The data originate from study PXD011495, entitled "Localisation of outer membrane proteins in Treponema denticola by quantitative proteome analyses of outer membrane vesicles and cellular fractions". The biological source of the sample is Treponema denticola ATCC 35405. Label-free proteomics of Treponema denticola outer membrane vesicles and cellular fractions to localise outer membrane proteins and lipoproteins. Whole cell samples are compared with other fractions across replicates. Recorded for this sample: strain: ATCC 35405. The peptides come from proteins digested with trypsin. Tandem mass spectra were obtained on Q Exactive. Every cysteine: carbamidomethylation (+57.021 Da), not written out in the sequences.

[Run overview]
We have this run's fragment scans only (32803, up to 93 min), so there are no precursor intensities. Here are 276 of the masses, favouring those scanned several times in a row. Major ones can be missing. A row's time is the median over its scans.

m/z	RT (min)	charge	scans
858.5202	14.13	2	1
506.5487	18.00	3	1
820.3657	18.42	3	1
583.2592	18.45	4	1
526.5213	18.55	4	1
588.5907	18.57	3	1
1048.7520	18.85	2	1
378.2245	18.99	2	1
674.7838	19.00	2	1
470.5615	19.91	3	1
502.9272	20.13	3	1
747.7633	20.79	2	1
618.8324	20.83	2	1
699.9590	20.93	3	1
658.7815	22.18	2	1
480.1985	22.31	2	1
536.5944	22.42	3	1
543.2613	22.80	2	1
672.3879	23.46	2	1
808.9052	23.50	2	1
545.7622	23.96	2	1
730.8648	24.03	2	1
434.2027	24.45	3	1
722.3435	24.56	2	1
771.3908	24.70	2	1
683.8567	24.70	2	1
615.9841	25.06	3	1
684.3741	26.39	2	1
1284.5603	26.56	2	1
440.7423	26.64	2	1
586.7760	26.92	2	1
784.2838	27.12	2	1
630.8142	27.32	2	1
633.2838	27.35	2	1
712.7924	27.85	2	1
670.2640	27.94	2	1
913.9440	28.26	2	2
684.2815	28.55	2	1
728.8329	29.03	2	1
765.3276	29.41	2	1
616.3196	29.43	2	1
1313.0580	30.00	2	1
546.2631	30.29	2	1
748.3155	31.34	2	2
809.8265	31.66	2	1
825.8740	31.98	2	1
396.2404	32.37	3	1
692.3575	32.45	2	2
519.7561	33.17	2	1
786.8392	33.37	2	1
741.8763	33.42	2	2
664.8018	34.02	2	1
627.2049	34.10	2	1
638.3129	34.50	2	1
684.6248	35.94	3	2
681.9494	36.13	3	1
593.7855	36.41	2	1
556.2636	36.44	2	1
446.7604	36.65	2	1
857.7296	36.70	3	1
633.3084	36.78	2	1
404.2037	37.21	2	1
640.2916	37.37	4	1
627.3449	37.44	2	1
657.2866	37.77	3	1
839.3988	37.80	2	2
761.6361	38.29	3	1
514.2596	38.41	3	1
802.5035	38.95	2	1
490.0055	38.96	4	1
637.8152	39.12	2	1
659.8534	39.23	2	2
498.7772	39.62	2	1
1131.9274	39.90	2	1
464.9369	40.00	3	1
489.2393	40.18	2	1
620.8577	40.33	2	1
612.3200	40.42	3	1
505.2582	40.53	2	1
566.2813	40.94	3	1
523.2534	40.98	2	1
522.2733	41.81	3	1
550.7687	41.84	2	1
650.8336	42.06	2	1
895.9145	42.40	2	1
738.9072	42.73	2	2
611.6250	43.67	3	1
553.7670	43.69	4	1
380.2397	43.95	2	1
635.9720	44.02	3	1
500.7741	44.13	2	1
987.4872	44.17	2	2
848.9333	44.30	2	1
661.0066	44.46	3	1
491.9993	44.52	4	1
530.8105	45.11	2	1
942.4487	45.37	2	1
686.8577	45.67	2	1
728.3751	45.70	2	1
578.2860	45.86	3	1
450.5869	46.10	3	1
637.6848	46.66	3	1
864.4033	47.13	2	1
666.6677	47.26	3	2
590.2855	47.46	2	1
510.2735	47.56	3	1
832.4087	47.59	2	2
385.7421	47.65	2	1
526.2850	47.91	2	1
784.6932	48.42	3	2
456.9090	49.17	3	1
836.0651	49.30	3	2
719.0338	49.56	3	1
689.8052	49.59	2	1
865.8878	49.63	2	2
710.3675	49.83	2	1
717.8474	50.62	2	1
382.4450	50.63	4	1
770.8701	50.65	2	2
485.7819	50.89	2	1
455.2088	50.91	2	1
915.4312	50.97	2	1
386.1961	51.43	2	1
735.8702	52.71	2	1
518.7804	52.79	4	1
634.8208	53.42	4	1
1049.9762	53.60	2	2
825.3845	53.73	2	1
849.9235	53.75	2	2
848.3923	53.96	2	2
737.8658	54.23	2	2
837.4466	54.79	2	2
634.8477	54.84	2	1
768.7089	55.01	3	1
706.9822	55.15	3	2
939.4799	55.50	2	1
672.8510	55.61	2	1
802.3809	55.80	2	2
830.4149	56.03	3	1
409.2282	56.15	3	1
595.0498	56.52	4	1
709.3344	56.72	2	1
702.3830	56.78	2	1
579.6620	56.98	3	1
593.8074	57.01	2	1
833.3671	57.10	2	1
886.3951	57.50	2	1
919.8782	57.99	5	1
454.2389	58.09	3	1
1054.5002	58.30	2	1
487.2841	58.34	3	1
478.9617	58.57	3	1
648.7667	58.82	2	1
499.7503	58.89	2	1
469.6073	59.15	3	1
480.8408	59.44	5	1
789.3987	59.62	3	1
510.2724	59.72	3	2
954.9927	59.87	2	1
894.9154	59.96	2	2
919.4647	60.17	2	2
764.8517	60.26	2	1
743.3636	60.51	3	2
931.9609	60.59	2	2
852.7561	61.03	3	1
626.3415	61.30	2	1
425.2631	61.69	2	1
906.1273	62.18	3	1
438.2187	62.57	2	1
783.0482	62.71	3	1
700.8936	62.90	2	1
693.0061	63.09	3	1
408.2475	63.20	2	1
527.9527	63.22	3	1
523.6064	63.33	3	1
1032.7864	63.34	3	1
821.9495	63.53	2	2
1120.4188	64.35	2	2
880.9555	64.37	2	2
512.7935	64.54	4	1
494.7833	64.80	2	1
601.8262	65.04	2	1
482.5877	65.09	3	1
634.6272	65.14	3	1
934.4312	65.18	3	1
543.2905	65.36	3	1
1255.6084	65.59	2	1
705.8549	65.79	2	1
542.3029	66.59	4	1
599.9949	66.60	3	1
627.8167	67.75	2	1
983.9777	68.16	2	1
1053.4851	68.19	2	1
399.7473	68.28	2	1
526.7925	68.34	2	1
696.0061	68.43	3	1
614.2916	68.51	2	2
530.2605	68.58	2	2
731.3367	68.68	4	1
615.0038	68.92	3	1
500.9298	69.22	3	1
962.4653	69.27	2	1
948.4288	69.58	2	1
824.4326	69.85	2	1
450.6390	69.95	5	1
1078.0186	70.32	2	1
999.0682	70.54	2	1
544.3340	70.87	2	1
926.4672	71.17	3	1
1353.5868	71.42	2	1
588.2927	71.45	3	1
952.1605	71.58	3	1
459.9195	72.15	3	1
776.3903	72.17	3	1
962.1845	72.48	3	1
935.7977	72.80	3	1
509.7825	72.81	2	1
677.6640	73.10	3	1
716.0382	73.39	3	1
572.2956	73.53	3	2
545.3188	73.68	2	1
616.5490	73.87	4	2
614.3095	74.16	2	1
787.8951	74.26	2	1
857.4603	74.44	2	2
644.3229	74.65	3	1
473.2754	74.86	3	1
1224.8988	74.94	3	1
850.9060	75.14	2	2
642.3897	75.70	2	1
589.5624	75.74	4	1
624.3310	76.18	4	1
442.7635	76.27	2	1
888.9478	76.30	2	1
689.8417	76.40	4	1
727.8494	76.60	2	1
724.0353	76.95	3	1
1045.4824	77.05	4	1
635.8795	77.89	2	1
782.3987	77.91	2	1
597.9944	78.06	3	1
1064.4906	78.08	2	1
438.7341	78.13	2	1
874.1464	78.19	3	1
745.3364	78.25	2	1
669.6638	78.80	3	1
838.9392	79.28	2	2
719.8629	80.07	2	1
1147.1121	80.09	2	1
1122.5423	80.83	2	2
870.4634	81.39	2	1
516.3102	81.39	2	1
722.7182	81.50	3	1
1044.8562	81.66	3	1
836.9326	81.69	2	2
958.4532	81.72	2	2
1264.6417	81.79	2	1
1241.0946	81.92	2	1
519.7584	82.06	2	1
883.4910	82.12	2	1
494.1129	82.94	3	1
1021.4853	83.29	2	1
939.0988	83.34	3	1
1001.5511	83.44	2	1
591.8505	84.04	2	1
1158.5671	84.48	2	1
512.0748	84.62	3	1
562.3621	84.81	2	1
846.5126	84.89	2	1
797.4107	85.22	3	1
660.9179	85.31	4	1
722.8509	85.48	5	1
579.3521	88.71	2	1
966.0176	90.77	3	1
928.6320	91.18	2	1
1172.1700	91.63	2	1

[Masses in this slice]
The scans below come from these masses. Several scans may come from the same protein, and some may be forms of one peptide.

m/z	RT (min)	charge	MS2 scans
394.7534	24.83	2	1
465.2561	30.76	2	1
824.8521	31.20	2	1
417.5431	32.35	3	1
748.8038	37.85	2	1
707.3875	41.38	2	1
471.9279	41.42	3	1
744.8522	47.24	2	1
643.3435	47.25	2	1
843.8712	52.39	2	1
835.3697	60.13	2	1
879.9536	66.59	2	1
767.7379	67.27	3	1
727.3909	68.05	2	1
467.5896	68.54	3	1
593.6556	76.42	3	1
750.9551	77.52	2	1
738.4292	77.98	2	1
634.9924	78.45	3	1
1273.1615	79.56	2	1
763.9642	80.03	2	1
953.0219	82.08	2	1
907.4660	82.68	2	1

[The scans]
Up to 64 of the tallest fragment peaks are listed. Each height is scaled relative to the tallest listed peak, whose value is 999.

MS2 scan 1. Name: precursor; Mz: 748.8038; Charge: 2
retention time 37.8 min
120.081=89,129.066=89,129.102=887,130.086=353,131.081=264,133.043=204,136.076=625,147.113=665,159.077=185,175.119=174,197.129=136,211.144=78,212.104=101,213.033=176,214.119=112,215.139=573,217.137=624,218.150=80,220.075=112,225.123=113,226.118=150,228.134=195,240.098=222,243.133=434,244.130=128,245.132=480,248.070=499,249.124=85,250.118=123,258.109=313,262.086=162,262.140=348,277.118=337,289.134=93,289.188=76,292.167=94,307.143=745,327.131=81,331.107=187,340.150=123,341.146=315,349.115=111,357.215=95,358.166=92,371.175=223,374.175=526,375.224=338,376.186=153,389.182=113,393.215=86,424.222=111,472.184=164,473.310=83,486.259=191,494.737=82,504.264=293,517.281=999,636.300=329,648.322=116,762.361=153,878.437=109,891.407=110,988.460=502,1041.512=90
Candidates:
- SCTCPENMPICK 99%
Source protein: Ribosomal RNA small subunit methyltransferase H (rsmH, P62477)
Peak assignments: 147.113 y1+ | 307.143 y2+ | 517.281 y4+ | 648.322 y5+ | 762.361 y6+ | 891.407 y7+ | 988.460 y8+ | 494.737 y8++ | 248.070 b2+ | 349.115 b3+ | 129.102 y1-H2O+ | 130.086 y1-NH3+ | 289.134 y2-H2O+ | 331.107 b3-H2O+ | 220.075 a2+ | 341.146 int(PEN) | 371.175 int(PIC) | 472.184 int(PENM) | 133.043 C(cam) immonium

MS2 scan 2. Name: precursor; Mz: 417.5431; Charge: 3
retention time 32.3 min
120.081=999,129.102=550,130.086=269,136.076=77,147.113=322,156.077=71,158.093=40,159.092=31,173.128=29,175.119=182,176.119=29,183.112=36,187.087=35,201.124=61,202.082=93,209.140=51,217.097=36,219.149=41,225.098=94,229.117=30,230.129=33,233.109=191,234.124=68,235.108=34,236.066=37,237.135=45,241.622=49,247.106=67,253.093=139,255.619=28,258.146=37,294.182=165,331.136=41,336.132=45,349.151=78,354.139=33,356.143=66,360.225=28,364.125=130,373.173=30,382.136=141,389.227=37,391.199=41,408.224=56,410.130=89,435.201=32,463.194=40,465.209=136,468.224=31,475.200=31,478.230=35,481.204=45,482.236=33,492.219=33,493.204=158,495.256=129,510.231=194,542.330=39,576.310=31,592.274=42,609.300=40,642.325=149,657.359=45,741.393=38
Candidates:
- KEDHVFSNFK 99%
Source protein: Sigma factor regulatory protein, putative (TDE_1123, Q73NM9)
Peak assignments: 147.113 y1+ | 294.182 y2+ | 408.224 y3+ | 495.256 y4+ | 642.325 y5+ | 741.393 y6+ | 258.146 b2+ | 373.173 b3+ | 187.087 b3++ | 510.231 b4+ | 255.619 b4++ | 609.300 b5+ | 129.102 y1-H2O+ | 130.086 y1-NH3+ | 391.199 y3-NH3+ | 478.230 y4-NH3+ | 356.143 b3-NH3+ | 492.219 b4-H2O+ | 493.204 b4-NH3+ | 247.106 b4-NH3++ | 592.274 b5-NH3+ | 482.236 a4+ | 202.082 int(SN) | 209.140 int(HV-CO) | 217.097 int(FS-H2O) | 225.098 int(DH-CO) | 235.108 int(FS) | 237.135 int(HV) | 253.093 int(DH) | 349.151 int(FSN) | 364.125 int(EDH-H2O) | 382.136 int(EDH) | 481.204 int(EDHV) | 120.081 F immonium

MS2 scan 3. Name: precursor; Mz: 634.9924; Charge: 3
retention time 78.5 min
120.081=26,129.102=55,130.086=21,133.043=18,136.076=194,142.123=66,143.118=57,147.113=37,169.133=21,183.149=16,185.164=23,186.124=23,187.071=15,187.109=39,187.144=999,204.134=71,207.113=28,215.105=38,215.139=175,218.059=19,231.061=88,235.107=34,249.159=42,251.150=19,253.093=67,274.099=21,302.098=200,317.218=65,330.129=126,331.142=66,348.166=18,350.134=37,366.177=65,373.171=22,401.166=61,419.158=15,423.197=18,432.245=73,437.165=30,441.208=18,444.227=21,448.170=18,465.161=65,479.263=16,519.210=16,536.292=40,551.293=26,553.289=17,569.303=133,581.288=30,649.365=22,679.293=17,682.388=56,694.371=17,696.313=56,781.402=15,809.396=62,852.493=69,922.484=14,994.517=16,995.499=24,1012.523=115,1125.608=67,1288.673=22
Candidates:
- TIVDDAYICGLLHDLGK 99%
Source protein: HD domain protein (TDE_2279, Q73KD9)
Peak assignments: 147.113 y1+ | 204.134 y2+ | 317.218 y3+ | 432.245 y4+ | 569.303 y5+ | 682.388 y6+ | 852.493 y8+ | 1012.523 y9+ | 1125.608 y10+ | 1288.673 y11+ | 215.139 b2+ | 129.102 y1-H2O+ | 130.086 y1-NH3+ | 186.124 y2-H2O+ | 187.109 y2-NH3+ | 551.293 y5-H2O+ | 994.517 y9-H2O+ | 995.499 y9-NH3+ | 187.144 a2+ | 187.071 int(DA) | 207.113 int(AY-CO) | 218.059 int(CG) | 231.061 int(DD) | 235.107 int(AY) | 251.150 int(LH) | 253.093 int(HD) | 302.098 int(DDA) | 330.129 int(VDD) | 331.142 int(ICG) | 350.134 int(DAY) | 366.177 int(LHD) | 401.166 int(VDDA) | 423.197 int(HDLG) | 444.227 int(ICGL) | 465.161 int(DDAY) | 479.263 int(LLHD) | 133.043 C(cam) immonium | 136.076 Y immonium

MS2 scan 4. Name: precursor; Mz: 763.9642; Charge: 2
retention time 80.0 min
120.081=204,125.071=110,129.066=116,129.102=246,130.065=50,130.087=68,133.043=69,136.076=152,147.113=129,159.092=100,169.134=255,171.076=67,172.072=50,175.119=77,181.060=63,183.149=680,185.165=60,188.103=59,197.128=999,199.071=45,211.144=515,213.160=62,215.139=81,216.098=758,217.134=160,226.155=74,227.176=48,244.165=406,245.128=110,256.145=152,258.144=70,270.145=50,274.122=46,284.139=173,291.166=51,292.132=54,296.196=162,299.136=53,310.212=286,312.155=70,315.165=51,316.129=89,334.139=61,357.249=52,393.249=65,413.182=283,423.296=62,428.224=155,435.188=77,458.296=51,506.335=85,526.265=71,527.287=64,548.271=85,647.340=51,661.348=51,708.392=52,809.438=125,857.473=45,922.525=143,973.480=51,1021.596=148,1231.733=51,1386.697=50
Candidates:
- (+26)-LGVPIVITSYTLPK 85%
- something else 15%
Source protein: HD domain protein (TDE_2279, Q73KD9)
Peak assignments: 147.113 y1+ | 244.165 y2+ | 357.249 y3+ | 458.296 y4+ | 708.392 y6+ | 809.438 y7+ | 922.525 y8+ | 1021.596 y9+ | 1231.733 y11+ | 197.128 b2+ | 296.196 b3+ | 393.249 b4+ | 506.335 b5+ | 129.102 y1-H2O+ | 130.087 y1-NH3+ | 226.155 y2-H2O+ | 169.134 a2+ | 310.212 int(VPI) | 423.296 int(PIVI) | 136.076 Y immonium

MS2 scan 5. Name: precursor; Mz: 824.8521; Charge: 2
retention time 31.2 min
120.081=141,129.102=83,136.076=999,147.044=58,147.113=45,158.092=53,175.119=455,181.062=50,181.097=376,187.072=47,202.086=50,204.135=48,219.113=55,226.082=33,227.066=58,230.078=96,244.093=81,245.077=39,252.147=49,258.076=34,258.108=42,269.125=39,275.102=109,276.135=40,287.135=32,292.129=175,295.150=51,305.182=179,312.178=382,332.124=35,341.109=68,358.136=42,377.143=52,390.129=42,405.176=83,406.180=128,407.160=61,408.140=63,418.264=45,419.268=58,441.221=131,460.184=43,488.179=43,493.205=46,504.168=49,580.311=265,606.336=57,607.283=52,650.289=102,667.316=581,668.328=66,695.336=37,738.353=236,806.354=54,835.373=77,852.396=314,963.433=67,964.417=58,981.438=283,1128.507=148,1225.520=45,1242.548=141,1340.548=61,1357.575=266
Candidates:
- YQDNFENAPEEHR 99%
Source protein: HD domain protein (TDE_2279, Q73KD9)
Peak assignments: 175.119 y1+ | 312.178 y2+ | 441.221 y3+ | 667.316 y5+ | 738.353 y6+ | 852.396 y7+ | 981.438 y8+ | 1128.507 y9+ | 1242.548 y10+ | 1357.575 y11+ | 292.129 b2+ | 407.160 b3+ | 158.092 y1-NH3+ | 295.150 y2-NH3+ | 650.289 y5-NH3+ | 835.373 y7-NH3+ | 963.433 y8-H2O+ | 964.417 y8-NH3+ | 1225.520 y10-NH3+ | 1340.548 y11-NH3+ | 275.102 b2-NH3+ | 390.129 b3-NH3+ | 504.168 b4-NH3+ | 230.078 int(DN) | 244.093 int(QD) | 358.136 int(QDN) | 377.143 int(DNF) | 493.205 int(PEEH) | 120.081 F immonium | 136.076 Y immonium

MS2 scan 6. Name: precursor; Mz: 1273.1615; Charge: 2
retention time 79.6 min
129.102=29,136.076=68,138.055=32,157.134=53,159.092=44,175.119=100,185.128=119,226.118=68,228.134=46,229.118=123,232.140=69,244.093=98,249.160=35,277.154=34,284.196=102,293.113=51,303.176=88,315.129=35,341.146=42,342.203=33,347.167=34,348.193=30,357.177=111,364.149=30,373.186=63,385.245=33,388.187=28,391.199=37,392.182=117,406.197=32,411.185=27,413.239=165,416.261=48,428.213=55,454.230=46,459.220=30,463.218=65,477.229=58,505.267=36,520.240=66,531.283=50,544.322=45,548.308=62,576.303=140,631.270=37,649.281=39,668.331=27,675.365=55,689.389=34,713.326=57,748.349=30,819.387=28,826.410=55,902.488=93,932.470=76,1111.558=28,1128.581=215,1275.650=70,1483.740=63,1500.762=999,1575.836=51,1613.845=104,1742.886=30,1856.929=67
Candidates:
- AIVEYINEIPQFPENIMQIQR 99%
Source protein: HD domain protein (TDE_2279, Q73KD9)
Peak assignments: 175.119 y1+ | 303.176 y2+ | 416.261 y3+ | 544.322 y4+ | 675.365 y5+ | 902.488 y7+ | 1128.581 y9+ | 1275.650 y10+ | 1500.762 y12+ | 1613.845 y13+ | 1742.886 y14+ | 1856.929 y15+ | 185.128 b2+ | 284.196 b3+ | 413.239 b4+ | 576.303 b5+ | 689.389 b6+ | 932.470 b8+ | 1111.558 y9-NH3+ | 1483.740 y12-NH3+ | 157.134 a2+ | 385.245 a4+ | 548.308 a5+ | 226.118 int(PQ) | 228.134 int(IN) | 229.118 int(VE) | 244.093 int(NE) | 249.160 int(YI-CO) | 277.154 int(YI) | 293.113 int(EY) | 341.146 int(PEN) | 342.203 int(IVE) | 357.177 int(INE) | 373.186 int(PQF) | 388.187 int(EYI-H2O) | 391.199 int(YIN) | 392.182 int(VEY) | 406.197 int(EYI) | 454.230 int(NEIP) | 505.267 int(IVEY) | 520.240 int(EYIN) | 713.326 int(PQFPEN) | 136.076 Y immonium

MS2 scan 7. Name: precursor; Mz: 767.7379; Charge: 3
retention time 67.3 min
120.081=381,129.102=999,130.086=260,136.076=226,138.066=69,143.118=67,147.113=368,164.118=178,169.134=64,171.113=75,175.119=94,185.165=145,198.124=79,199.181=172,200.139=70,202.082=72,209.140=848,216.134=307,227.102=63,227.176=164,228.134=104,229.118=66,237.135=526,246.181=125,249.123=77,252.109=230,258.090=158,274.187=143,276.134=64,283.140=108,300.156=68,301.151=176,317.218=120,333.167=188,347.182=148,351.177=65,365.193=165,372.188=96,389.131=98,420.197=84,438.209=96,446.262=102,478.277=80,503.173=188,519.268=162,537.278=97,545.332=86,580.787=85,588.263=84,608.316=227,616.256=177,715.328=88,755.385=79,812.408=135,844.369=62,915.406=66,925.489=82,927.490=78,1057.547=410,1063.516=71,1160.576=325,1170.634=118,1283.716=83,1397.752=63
Candidates:
- HVNSVAFGLSKPCMNIVEAVK isolated at M+1 99%
Source protein: HD domain protein (TDE_2279, Q73KD9)
Peak assignments: 147.113 y1+ | 246.181 y2+ | 317.218 y3+ | 446.262 y4+ | 545.332 y5+ | 1063.516 y9+ | 1160.576 y10+ | 580.787 y10++ | 237.135 b2+ | 351.177 b3+ | 438.209 b4+ | 537.278 b5+ | 608.316 b6+ | 755.385 b7+ | 812.408 b8+ | 925.489 b9+ | 129.102 y1-H2O+ | 130.086 y1-NH3+ | 333.167 b3-H2O+ | 420.197 b4-H2O+ | 519.268 b5-H2O+ | 209.140 a2+ | 143.118 int(VA-CO) | 171.113 int(VA) | 198.124 int(SK-H2O) | 200.139 int(NI-CO) | 202.082 int(NS) | 216.134 int(SK) | 228.134 int(NI) | 229.118 int(VE) | 258.090 int(PC) | 276.134 int(AFG) | 283.140 int(VNS-H2O) | 300.156 int(VEA) | 301.151 int(VNS) | 372.188 int(NSVA) | 389.131 int(PCM) | 503.173 int(PCMN) | 616.256 int(PCMNI) | 715.328 int(PCMNIV) | 120.081 F immonium

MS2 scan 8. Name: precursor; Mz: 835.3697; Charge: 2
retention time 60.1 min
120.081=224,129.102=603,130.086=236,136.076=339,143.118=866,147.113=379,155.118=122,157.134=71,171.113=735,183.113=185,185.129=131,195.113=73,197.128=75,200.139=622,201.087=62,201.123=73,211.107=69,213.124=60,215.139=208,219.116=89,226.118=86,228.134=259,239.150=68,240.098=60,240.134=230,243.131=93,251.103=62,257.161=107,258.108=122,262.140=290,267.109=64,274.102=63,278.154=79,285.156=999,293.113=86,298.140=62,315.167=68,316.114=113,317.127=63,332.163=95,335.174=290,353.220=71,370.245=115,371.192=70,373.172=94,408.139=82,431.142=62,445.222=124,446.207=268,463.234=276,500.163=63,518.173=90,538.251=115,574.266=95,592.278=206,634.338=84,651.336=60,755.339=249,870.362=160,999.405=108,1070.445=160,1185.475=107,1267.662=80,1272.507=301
Candidates:
- GLNISDAEDYEQGMK 99%
Source protein: HD domain protein (TDE_2279, Q73KD9)
Peak assignments: 147.113 y1+ | 278.154 y2+ | 335.174 y3+ | 463.234 y4+ | 592.278 y5+ | 755.339 y6+ | 870.362 y7+ | 999.405 y8+ | 1070.445 y9+ | 1185.475 y10+ | 1272.507 y11+ | 171.113 b2+ | 285.156 b3+ | 129.102 y1-H2O+ | 130.086 y1-NH3+ | 445.222 y4-H2O+ | 446.207 y4-NH3+ | 574.266 y5-H2O+ | 143.118 a2+ | 257.161 a3+ | 183.113 int(IS-H2O) | 200.139 int(LN-CO) | 201.087 int(AE) | 201.123 int(IS) | 228.134 int(LN) | 240.098 int(EQ-H2O) | 258.108 int(EQ) | 274.102 int(SDA) | 293.113 int(YE) | 315.167 int(NIS) | 316.114 int(DAE) | 317.127 int(QGM) | 408.139 int(EDY) | 431.142 int(DAED) | 136.076 Y immonium

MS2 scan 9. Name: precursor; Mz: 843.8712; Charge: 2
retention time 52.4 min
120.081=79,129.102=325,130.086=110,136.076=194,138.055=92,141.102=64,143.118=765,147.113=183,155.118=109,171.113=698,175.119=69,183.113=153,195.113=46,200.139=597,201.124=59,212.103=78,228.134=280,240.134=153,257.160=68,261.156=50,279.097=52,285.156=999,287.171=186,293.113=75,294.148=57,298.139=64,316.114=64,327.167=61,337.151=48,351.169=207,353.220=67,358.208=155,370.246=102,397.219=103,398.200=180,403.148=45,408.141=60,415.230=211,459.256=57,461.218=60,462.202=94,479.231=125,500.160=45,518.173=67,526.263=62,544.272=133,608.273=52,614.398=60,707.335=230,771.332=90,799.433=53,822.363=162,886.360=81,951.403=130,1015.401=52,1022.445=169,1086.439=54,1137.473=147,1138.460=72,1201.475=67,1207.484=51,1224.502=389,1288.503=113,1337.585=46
Candidates:
- GLNISDAEDYEQGM(ox)K isolated at M+1 99%
Source protein: HD domain protein (TDE_2279, Q73KD9)
Peak assignments: 147.113 y1+ | 294.148 y2+ | 351.169 y3+ | 479.231 y4+ | 608.273 y5+ | 771.332 y6+ | 886.360 y7+ | 1015.401 y8+ | 1086.439 y9+ | 1201.475 y10+ | 1288.503 y11+ | 171.113 b2+ | 285.156 b3+ | 129.102 y1-H2O+ | 130.086 y1-NH3+ | 287.171 y3-CH4SO+ | 415.230 y4-CH4SO+ | 461.218 y4-H2O+ | 462.202 y4-NH3+ | 544.272 y5-CH4SO+ | 707.335 y6-CH4SO+ | 822.363 y7-CH4SO+ | 951.403 y8-CH4SO+ | 1022.445 y9-CH4SO+ | 1137.473 y10-CH4SO+ | 1224.502 y11-CH4SO+ | 1337.585 y12-CH4SO+ | 143.118 a2+ | 257.160 a3+ | 183.113 int(IS-H2O) | 200.139 int(LN-CO) | 201.124 int(IS) | 228.134 int(LN) | 279.097 int(DY) | 293.113 int(YE) | 316.114 int(DAE) | 403.148 int(SDAE) | 408.141 int(EDY) | 136.076 Y immonium

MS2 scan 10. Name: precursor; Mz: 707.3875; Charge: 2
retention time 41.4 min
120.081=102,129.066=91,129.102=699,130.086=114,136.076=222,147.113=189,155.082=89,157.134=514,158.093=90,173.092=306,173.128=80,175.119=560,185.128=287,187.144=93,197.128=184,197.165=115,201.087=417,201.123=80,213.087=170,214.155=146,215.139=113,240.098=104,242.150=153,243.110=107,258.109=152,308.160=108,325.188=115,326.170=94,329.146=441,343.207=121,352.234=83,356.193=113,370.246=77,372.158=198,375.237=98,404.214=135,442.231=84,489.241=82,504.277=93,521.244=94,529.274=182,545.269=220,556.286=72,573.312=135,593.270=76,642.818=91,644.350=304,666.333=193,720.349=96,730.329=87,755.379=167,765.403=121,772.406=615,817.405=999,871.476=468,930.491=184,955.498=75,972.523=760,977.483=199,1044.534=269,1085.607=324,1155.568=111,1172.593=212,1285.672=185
Candidates:
- KLQNLPSEESLR 99%
Source protein: Sigma factor regulatory protein, putative (TDE_1123, Q73NM9)
Peak assignments: 175.119 y1+ | 375.237 y3+ | 504.277 y4+ | 720.349 y6+ | 817.405 y7+ | 930.491 y8+ | 1044.534 y9+ | 1172.593 y10+ | 1285.672 y11+ | 370.246 b3+ | 158.093 y1-NH3+ | 1155.568 y10-NH3+ | 352.234 b3-H2O+ | 325.188 int(NLP) | 356.193 int(LQN)

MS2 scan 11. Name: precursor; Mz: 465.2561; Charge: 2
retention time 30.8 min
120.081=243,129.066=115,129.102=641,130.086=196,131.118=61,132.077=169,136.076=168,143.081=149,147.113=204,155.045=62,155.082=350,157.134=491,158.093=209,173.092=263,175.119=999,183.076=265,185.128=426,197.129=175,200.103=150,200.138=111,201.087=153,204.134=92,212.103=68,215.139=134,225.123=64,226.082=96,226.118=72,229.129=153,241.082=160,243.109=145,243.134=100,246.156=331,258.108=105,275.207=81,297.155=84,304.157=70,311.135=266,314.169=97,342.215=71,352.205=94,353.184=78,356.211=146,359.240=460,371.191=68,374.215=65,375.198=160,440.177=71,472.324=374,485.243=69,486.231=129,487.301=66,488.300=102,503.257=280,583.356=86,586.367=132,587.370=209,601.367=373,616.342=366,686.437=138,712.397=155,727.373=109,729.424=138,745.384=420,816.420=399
Candidates:
- LAEIQAER 99%
Source protein: HD domain protein (TDE_2279, Q73KD9)
Peak assignments: 175.119 y1+ | 375.198 y3+ | 503.257 y4+ | 616.342 y5+ | 745.384 y6+ | 816.420 y7+ | 185.128 b2+ | 314.169 b3+ | 158.093 y1-NH3+ | 485.243 y4-H2O+ | 486.231 y4-NH3+ | 727.373 y6-H2O+ | 157.134 a2+ | 353.184 int(EIQ-H2O) | 371.191 int(EIQ)
Probably co-isolated: EAQEIIAR [z=2] - 201.087 b2+ | 246.156 y2+ | 359.240 y3+ | 472.324 y4+ | 601.367 y5+ | 729.424 y6+

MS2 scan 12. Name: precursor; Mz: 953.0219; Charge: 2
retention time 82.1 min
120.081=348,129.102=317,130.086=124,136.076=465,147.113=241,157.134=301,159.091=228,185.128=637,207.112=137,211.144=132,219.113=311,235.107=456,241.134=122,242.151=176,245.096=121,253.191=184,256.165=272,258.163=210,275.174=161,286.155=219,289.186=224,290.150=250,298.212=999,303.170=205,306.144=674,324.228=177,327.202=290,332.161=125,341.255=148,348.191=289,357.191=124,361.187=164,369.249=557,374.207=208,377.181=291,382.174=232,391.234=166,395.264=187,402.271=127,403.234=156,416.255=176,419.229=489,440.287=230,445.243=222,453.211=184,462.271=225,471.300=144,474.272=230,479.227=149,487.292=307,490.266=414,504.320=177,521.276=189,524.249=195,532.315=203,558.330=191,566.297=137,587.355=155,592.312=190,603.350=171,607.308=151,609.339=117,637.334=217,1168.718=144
Candidates:
- IASRIVEQ(deam)RAAAAFSNAK isolated at M+1 45%
- something else 55%
Source protein: Ribosomal RNA small subunit methyltransferase H (rsmH, P62477), if the peptide is right
Peak assignments: 147.113 y1+ | 419.229 y4+ | 566.297 y5+ | 637.334 y6+ | 185.128 b2+ | 129.102 y1-H2O+ | 130.086 y1-NH3+ | 157.134 a2+ | 120.081 F immonium

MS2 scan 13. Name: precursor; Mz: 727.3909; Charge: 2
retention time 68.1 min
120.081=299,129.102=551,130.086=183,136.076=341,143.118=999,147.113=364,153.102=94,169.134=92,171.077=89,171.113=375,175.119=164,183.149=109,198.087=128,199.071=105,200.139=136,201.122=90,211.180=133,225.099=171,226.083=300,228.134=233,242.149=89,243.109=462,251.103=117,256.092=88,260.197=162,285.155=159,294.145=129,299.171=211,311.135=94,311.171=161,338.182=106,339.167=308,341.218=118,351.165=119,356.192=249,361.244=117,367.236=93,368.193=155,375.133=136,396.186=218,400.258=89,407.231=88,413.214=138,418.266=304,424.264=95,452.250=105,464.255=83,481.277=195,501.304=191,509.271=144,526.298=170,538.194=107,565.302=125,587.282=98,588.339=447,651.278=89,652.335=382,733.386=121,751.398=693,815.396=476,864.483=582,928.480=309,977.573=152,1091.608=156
Candidates:
- GIQNLLYSM(ox)GTIK 99%
Source protein: HD domain protein (TDE_2279, Q73KD9)
Peak assignments: 147.113 y1+ | 260.197 y2+ | 361.244 y3+ | 418.266 y4+ | 565.302 y5+ | 652.335 y6+ | 815.396 y7+ | 928.480 y8+ | 171.113 b2+ | 299.171 b3+ | 413.214 b4+ | 526.298 b5+ | 129.102 y1-H2O+ | 130.086 y1-NH3+ | 400.258 y4-H2O+ | 501.304 y5-CH4SO+ | 588.339 y6-CH4SO+ | 751.398 y7-CH4SO+ | 864.483 y8-CH4SO+ | 977.573 y9-CH4SO+ | 1091.608 y10-CH4SO+ | 153.102 b2-H2O+ | 396.186 b4-NH3+ | 509.271 b5-NH3+ | 143.118 a2+ | 341.218 int(NLL) | 356.192 int(IQN) | 136.076 Y immonium

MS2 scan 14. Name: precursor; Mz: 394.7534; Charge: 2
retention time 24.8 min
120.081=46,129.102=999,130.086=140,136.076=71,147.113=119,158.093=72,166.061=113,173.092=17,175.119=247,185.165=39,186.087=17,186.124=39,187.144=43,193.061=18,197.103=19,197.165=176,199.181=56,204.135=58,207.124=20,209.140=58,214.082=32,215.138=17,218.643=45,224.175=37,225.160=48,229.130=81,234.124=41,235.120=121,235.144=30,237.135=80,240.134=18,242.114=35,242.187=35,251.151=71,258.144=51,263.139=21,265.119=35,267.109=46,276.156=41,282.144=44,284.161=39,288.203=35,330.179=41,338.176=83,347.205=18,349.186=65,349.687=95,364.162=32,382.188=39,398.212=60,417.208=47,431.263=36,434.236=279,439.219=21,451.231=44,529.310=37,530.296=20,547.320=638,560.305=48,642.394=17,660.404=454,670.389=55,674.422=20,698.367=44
Candidates:
- KLISTAR 95%
Source protein: Sigma factor regulatory protein, putative (TDE_1123, Q73NM9)
Peak assignments: 175.119 y1+ | 347.205 y3+ | 434.236 y4+ | 547.320 y5+ | 660.404 y6+ | 242.187 b2+ | 158.093 y1-NH3+ | 229.130 y2-NH3+ | 330.179 y3-NH3+ | 417.208 y4-NH3+ | 529.310 y5-H2O+ | 530.296 y5-NH3+ | 642.394 y6-H2O+ | 224.175 b2-H2O+ | 225.160 b2-NH3+

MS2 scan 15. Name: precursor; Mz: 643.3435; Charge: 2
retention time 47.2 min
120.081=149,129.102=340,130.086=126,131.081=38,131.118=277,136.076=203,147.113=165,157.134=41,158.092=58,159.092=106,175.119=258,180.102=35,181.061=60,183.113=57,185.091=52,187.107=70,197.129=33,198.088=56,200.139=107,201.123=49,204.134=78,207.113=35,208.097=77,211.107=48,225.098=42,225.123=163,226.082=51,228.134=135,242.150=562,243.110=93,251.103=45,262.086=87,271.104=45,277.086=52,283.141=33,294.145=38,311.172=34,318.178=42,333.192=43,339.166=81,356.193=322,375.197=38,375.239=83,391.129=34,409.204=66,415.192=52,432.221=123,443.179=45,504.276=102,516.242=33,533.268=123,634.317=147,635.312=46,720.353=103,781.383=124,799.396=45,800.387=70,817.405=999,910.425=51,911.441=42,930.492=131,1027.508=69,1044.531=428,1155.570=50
Relative to scan 10, the neutral mass is about 128.09 Da lighter. The peaks in common include scan 10's y1+, y3+, y4+, y6+, y7+, y8+ and y9+.
Candidates:
- LQNLPSEESLR 99%
Source protein: Sigma factor regulatory protein, putative (TDE_1123, Q73NM9)
Peak assignments: 175.119 y1+ | 375.239 y3+ | 504.276 y4+ | 720.353 y6+ | 817.405 y7+ | 409.204 y7++ | 930.492 y8+ | 1044.531 y9+ | 242.150 b2+ | 356.193 b3+ | 911.441 b8+ | 158.092 y1-NH3+ | 799.396 y7-H2O+ | 800.387 y7-NH3+ | 1027.508 y9-NH3+ | 1155.570 y10-NH3+ | 225.123 b2-NH3+ | 339.166 b3-NH3+ | 183.113 int(SL-H2O) | 185.091 int(PS) | 200.139 int(NL-CO) | 201.123 int(SL) | 228.134 int(NL) | 243.110 int(QN) | 443.179 int(PSEE)

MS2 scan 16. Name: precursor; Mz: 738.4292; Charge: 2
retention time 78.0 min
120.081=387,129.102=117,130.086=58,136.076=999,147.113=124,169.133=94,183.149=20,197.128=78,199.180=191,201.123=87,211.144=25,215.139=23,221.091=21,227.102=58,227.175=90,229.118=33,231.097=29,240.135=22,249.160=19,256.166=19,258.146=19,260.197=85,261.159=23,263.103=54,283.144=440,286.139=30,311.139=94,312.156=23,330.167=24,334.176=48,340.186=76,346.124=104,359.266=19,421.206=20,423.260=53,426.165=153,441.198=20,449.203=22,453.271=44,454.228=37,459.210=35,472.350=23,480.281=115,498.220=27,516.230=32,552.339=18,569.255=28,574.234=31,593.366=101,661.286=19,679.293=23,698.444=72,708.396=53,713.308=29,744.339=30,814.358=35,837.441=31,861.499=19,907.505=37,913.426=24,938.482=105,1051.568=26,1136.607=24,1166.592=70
Candidates:
- IILGSMYPELLVK 80%
- something else 20%
Source protein: HD domain protein (TDE_2279, Q73KD9), if the peptide is right
Peak assignments: 147.113 y1+ | 359.266 y3+ | 472.350 y4+ | 698.444 y6+ | 1136.607 y10+ | 227.175 b2+ | 129.102 y1-H2O+ | 130.086 y1-NH3+ | 199.180 a2+ | 240.135 int(LGS-H2O) | 258.146 int(LGS) | 340.186 int(PEL) | 453.271 int(PELL) | 552.339 int(PELLV) | 136.076 Y immonium
Probably co-isolated: YFDITEDLGYLK [z=2] - 260.197 y2+ | 311.139 b2+ | 423.260 y3+ | 426.165 b3+ | 480.281 y4+ | 593.366 y5+ | 708.396 y6+ | 837.441 y7+ | 938.482 y8+ | 1051.568 y9+ | 1166.592 y10+

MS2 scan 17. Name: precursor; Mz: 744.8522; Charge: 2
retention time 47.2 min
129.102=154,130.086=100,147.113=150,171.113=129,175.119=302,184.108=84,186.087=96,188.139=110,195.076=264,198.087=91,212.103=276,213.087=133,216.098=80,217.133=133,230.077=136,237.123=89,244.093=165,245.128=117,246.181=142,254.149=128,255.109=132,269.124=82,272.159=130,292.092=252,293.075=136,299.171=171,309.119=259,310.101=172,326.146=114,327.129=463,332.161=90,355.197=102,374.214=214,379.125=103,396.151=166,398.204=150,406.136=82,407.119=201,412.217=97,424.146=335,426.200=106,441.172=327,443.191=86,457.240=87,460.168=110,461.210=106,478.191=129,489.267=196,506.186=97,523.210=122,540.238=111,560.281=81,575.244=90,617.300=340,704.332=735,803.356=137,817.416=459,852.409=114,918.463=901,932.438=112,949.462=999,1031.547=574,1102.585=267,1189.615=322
Candidates:
- NPDNVPFSENEVK 99%
Source protein: Sigma factor regulatory protein, putative (TDE_1123, Q73NM9)
Peak assignments: 147.113 y1+ | 246.181 y2+ | 489.267 y4+ | 852.409 y7+ | 949.462 y8+ | 212.103 b2+ | 327.129 b3+ | 441.172 b4+ | 540.238 b5+ | 129.102 y1-H2O+ | 130.086 y1-NH3+ | 932.438 y8-NH3+ | 195.076 b2-NH3+ | 309.119 b3-H2O+ | 310.101 b3-NH3+ | 424.146 b4-NH3+ | 523.210 b5-NH3+ | 184.108 a2+ | 332.161 int(PFS) | 426.200 int(PDNV) | 460.168 int(SENE) | 478.191 int(FSEN) | 575.244 int(PFSEN)
Probably co-isolated: LGQSALTLSGGEAQR [z=2] - 171.113 b2+ | 175.119 y1+ | 299.171 b3+ | 374.214 y3+ | 457.240 b5+ | 560.281 y5+ | 617.300 y6+ | 704.332 y7+ | 817.416 y8+ | 918.463 y9+ | 1031.547 y10+ | 1102.585 y11+ | 1189.615 y12+

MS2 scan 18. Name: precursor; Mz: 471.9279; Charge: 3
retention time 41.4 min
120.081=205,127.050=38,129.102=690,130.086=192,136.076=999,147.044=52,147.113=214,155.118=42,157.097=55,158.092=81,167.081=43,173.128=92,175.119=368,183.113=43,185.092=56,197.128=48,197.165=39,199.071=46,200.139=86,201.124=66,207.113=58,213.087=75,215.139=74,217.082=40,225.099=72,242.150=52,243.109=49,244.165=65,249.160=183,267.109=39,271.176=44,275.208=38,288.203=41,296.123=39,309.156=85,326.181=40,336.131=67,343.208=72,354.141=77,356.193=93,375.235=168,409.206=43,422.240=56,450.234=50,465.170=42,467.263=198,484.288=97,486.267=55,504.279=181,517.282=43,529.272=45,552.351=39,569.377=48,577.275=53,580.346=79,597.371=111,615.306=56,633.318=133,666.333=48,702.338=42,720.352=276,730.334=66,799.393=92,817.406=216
Same neutral mass as scan 10, at another charge and at about the same time. Recurring here: scan 10's y1+, y3+, y4+, y6+ and y7+.
Candidates:
- KLQNLPSEESLR 99%
Source protein: Sigma factor regulatory protein, putative (TDE_1123, Q73NM9)
Peak assignments: 175.119 y1+ | 288.203 y2+ | 375.235 y3+ | 504.279 y4+ | 633.318 y5+ | 720.352 y6+ | 817.406 y7+ | 409.206 y7++ | 484.288 b4+ | 597.371 b5+ | 158.092 y1-NH3+ | 271.176 y2-NH3+ | 486.267 y4-H2O+ | 615.306 y5-H2O+ | 702.338 y6-H2O+ | 799.393 y7-H2O+ | 467.263 b4-NH3+ | 580.346 b5-NH3+ | 569.377 a5+ | 356.193 int(LQN)

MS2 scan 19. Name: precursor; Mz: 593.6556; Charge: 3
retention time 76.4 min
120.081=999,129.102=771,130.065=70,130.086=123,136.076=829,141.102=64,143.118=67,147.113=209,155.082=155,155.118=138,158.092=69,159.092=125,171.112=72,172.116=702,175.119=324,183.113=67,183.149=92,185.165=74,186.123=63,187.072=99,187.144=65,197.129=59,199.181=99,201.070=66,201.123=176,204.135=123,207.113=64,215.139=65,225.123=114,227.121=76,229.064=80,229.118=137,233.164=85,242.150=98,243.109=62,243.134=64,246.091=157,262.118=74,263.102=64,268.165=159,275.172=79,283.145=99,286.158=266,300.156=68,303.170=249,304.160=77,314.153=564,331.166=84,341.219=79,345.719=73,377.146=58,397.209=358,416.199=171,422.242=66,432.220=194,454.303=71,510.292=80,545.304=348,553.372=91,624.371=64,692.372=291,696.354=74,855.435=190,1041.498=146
Candidates:
- KVPGLEIGEYFLQER isolated at M+1 99%
Source protein: Sigma factor regulatory protein, putative (TDE_1123, Q73NM9)
Peak assignments: 175.119 y1+ | 304.160 y2+ | 432.220 y3+ | 545.304 y4+ | 692.372 y5+ | 855.435 y6+ | 1041.498 y8+ | 624.371 b6+ | 158.092 y1-NH3+ | 183.113 b4-NH3++ | 268.165 int(PGL) | 300.156 int(GLE) | 397.209 int(PGLE) | 510.292 int(PGLEI) | 120.081 F immonium | 136.076 Y immonium

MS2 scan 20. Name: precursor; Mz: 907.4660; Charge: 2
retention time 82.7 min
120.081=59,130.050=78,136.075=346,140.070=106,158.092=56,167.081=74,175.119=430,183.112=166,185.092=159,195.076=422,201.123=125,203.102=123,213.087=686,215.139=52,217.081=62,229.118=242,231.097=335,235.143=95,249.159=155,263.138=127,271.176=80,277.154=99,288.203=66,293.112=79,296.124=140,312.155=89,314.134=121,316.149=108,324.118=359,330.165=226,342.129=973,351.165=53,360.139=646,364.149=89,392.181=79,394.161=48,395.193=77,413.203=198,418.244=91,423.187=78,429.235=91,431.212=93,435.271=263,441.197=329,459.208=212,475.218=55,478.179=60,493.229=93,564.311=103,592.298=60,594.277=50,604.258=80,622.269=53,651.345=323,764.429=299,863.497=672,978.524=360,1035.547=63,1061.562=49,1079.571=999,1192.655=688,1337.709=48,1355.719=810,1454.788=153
Candidates:
- ETEVYITDVISEFLR 99%
Source protein: HD domain protein (TDE_2279, Q73KD9)
Peak assignments: 175.119 y1+ | 288.203 y2+ | 435.271 y3+ | 564.311 y4+ | 651.345 y5+ | 764.429 y6+ | 863.497 y7+ | 978.524 y8+ | 1079.571 y9+ | 1192.655 y10+ | 1355.719 y11+ | 1454.788 y12+ | 231.097 b2+ | 360.139 b3+ | 459.208 b4+ | 622.269 b5+ | 158.092 y1-NH3+ | 271.176 y2-NH3+ | 418.244 y3-NH3+ | 1061.562 y9-H2O+ | 1337.709 y11-H2O+ | 213.087 b2-H2O+ | 342.129 b3-H2O+ | 441.197 b4-H2O+ | 604.258 b5-H2O+ | 203.102 a2+ | 431.212 a4+ | 594.277 a5+ | 183.112 int(IS-H2O) | 201.123 int(IS) | 215.139 int(IT) | 217.081 int(TD) | 229.118 int(EV) | 235.143 int(VY-CO) | 249.159 int(YI-CO) | 263.138 int(VY) | 277.154 int(YI) | 312.155 int(TEV-H2O) | 316.149 int(TDV) | 330.165 int(TEV) | 364.149 int(SEF) | 392.181 int(EVY) | 429.235 int(ITDV) | 493.229 int(TEVY) | 120.081 F immonium | 136.075 Y immonium

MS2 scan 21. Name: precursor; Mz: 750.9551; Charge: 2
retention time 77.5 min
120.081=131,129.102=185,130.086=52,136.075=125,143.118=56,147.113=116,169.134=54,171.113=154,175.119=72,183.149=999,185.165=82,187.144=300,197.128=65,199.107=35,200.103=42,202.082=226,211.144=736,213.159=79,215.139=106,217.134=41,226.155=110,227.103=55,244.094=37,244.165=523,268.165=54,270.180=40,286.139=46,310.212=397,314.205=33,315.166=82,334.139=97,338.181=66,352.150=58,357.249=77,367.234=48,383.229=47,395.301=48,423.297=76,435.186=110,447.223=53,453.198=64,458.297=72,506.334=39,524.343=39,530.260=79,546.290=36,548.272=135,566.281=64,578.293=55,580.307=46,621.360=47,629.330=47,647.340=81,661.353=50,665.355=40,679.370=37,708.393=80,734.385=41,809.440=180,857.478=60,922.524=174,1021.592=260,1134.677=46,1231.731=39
Against scan 4, the neutral mass is about 26.02 Da lighter. Shared peaks include scan 4's y2+, y3+, y4+, y6+, y7+, y8+, y9+ and y11+. Moved by the same mass: scan 4's b2+ to 171.113, b3+ to 270.180, b4+ to 367.234.
Candidates:
- LGVPIVITSYTLPK 99%
Source protein: HD domain protein (TDE_2279, Q73KD9)
Peak assignments: 147.113 y1+ | 244.165 y2+ | 357.249 y3+ | 458.297 y4+ | 621.360 y5+ | 708.393 y6+ | 809.440 y7+ | 922.524 y8+ | 1021.592 y9+ | 1134.677 y10+ | 1231.731 y11+ | 171.113 b2+ | 270.180 b3+ | 367.234 b4+ | 129.102 y1-H2O+ | 130.086 y1-NH3+ | 226.155 y2-H2O+ | 143.118 a2+ | 310.212 int(VPI) | 314.205 int(VIT) | 334.139 int(TSY-H2O) | 352.150 int(TSY) | 423.297 int(PIVI) | 453.198 int(TSYT) | 524.343 int(PIVIT) | 136.075 Y immonium

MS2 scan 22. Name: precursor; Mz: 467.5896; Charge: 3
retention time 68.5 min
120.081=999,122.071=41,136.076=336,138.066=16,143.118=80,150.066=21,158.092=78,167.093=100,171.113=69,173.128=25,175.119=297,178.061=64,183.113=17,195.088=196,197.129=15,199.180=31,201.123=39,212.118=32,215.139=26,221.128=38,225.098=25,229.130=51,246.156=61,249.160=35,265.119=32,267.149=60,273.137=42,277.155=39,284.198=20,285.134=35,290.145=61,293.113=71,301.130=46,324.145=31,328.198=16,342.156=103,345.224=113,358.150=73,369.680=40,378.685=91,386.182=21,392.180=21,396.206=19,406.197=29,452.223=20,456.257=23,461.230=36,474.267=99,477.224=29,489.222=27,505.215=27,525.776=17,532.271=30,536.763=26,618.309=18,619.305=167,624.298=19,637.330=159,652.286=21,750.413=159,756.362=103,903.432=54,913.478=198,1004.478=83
Candidates:
- LGLITFHSLEDR 99%
Source protein: Ribosomal RNA small subunit methyltransferase H (rsmH, P62477)
Peak assignments: 175.119 y1+ | 290.145 y2+ | 532.271 y4+ | 619.305 y5+ | 756.362 y6+ | 378.685 y6++ | 903.432 y7+ | 452.223 y7++ | 1004.478 y8+ | 171.113 b2+ | 284.198 b3+ | 158.092 y1-NH3+ | 369.680 y6-H2O++ | 143.118 a2+ | 173.128 int(SL-CO) | 183.113 int(SL-H2O) | 197.129 int(IT-H2O) | 201.123 int(SL) | 215.139 int(IT) | 225.098 int(HS) | 285.134 int(FH) | 386.182 int(TFH) | 120.081 F immonium

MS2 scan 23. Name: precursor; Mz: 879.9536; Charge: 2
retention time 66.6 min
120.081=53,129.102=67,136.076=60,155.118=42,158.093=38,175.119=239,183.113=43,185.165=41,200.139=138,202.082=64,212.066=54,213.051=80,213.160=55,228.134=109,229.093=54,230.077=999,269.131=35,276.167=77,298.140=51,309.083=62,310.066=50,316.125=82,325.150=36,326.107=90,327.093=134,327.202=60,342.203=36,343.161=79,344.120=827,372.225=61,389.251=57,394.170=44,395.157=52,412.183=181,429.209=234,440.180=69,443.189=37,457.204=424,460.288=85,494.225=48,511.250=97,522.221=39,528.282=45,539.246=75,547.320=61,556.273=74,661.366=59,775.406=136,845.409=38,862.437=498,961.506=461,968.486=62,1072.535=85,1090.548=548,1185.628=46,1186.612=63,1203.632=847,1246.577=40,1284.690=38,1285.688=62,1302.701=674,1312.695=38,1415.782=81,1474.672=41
Candidates:
- NDNIVLEVSNNSALTR 99%
Source protein: HD domain protein (TDE_2279, Q73KD9)
Peak assignments: 175.119 y1+ | 276.167 y2+ | 389.251 y3+ | 460.288 y4+ | 547.320 y5+ | 661.366 y6+ | 775.406 y7+ | 862.437 y8+ | 961.506 y9+ | 1090.548 y10+ | 1203.632 y11+ | 1302.701 y12+ | 1415.782 y13+ | 230.077 b2+ | 344.120 b3+ | 457.204 b4+ | 556.273 b5+ | 158.093 y1-NH3+ | 372.225 y3-NH3+ | 845.409 y8-NH3+ | 1072.535 y10-H2O+ | 1185.628 y11-H2O+ | 1186.612 y11-NH3+ | 1284.690 y12-H2O+ | 212.066 b2-H2O+ | 213.051 b2-NH3+ | 326.107 b3-H2O+ | 327.093 b3-NH3+ | 440.180 b4-NH3+ | 539.246 b5-NH3+ | 202.082 a2+ | 316.125 a3+ | 429.209 a4+ | 528.282 a5+ | 185.165 int(IV-CO) | 200.139 int(NI-CO) | 213.160 int(IV) | 228.134 int(NI) | 229.093 int(NN) | 327.202 int(NIV) | 342.203 int(VLE) | 343.161 int(DNI)

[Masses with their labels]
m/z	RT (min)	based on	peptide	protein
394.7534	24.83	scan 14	KLISTAR	Sigma factor regulatory protein, putative (Q73NM9)
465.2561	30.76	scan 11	LAEIQAER	HD domain protein (Q73KD9)
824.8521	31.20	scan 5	YQDNFENAPEEHR	HD domain protein (Q73KD9)
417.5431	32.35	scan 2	KEDHVFSNFK	Sigma factor regulatory protein, putative (Q73NM9)
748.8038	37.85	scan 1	SCTCPENMPICK	rsmH
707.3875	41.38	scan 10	KLQNLPSEESLR	Sigma factor regulatory protein, putative (Q73NM9)
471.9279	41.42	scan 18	KLQNLPSEESLR	Sigma factor regulatory protein, putative (Q73NM9)
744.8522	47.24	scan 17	NPDNVPFSENEVK	Sigma factor regulatory protein, putative (Q73NM9)
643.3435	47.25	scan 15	LQNLPSEESLR	Sigma factor regulatory protein, putative (Q73NM9)
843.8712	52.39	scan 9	GLNISDAEDYEQGM(ox)K isolated at M+1	HD domain protein (Q73KD9)
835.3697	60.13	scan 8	GLNISDAEDYEQGMK	HD domain protein (Q73KD9)
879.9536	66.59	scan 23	NDNIVLEVSNNSALTR	HD domain protein (Q73KD9)
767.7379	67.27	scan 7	HVNSVAFGLSKPCMNIVEAVK isolated at M+1	HD domain protein (Q73KD9)
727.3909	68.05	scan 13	GIQNLLYSM(ox)GTIK	HD domain protein (Q73KD9)
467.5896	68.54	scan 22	LGLITFHSLEDR	rsmH
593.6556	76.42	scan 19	KVPGLEIGEYFLQER isolated at M+1	Sigma factor regulatory protein, putative (Q73NM9)
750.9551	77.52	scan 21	LGVPIVITSYTLPK	HD domain protein (Q73KD9)
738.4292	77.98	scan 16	IILGSMYPELLVK (uncertain)	HD domain protein (Q73KD9), if the peptide is right
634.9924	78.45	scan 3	TIVDDAYICGLLHDLGK	HD domain protein (Q73KD9)
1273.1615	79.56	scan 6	AIVEYINEIPQFPENIMQIQR	HD domain protein (Q73KD9)
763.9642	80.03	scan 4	(+26)-LGVPIVITSYTLPK	HD domain protein (Q73KD9)
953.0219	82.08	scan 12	IASRIVEQ(deam)RAAAAFSNAK isolated at M+1 (only a guess)	rsmH, if the peptide is right
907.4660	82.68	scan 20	ETEVYITDVISEFLR	HD domain protein (Q73KD9)

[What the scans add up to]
- Scans 1 and 22: 2 peptides of Ribosomal RNA small subunit methyltransferase H (rsmH, P62477). These scans cover residues 237-248 and 260-271 of its 315 residues. Scan 12 may belong here too.
- Scans 2, 10, 14, 15, 17, 18 and 19: 6 peptides of Sigma factor regulatory protein, putative (TDE_1123, Q73NM9). These scans cover residues 116-127, 130-136, 207-216, 282-294 and 343-357 of its 561 residues.
- Scans 3, 4, 5, 6, 7, 8, 9, 11, 13, 20, 21 and 23: 10 peptides of HD domain protein (TDE_2279, Q73KD9). These scans cover residues 23-51, 87-101, 133-148, 233-253, 282-302, 308-320, 354-370, 384-391 and 430-442 of its 496 residues. Scan 16 may belong here too.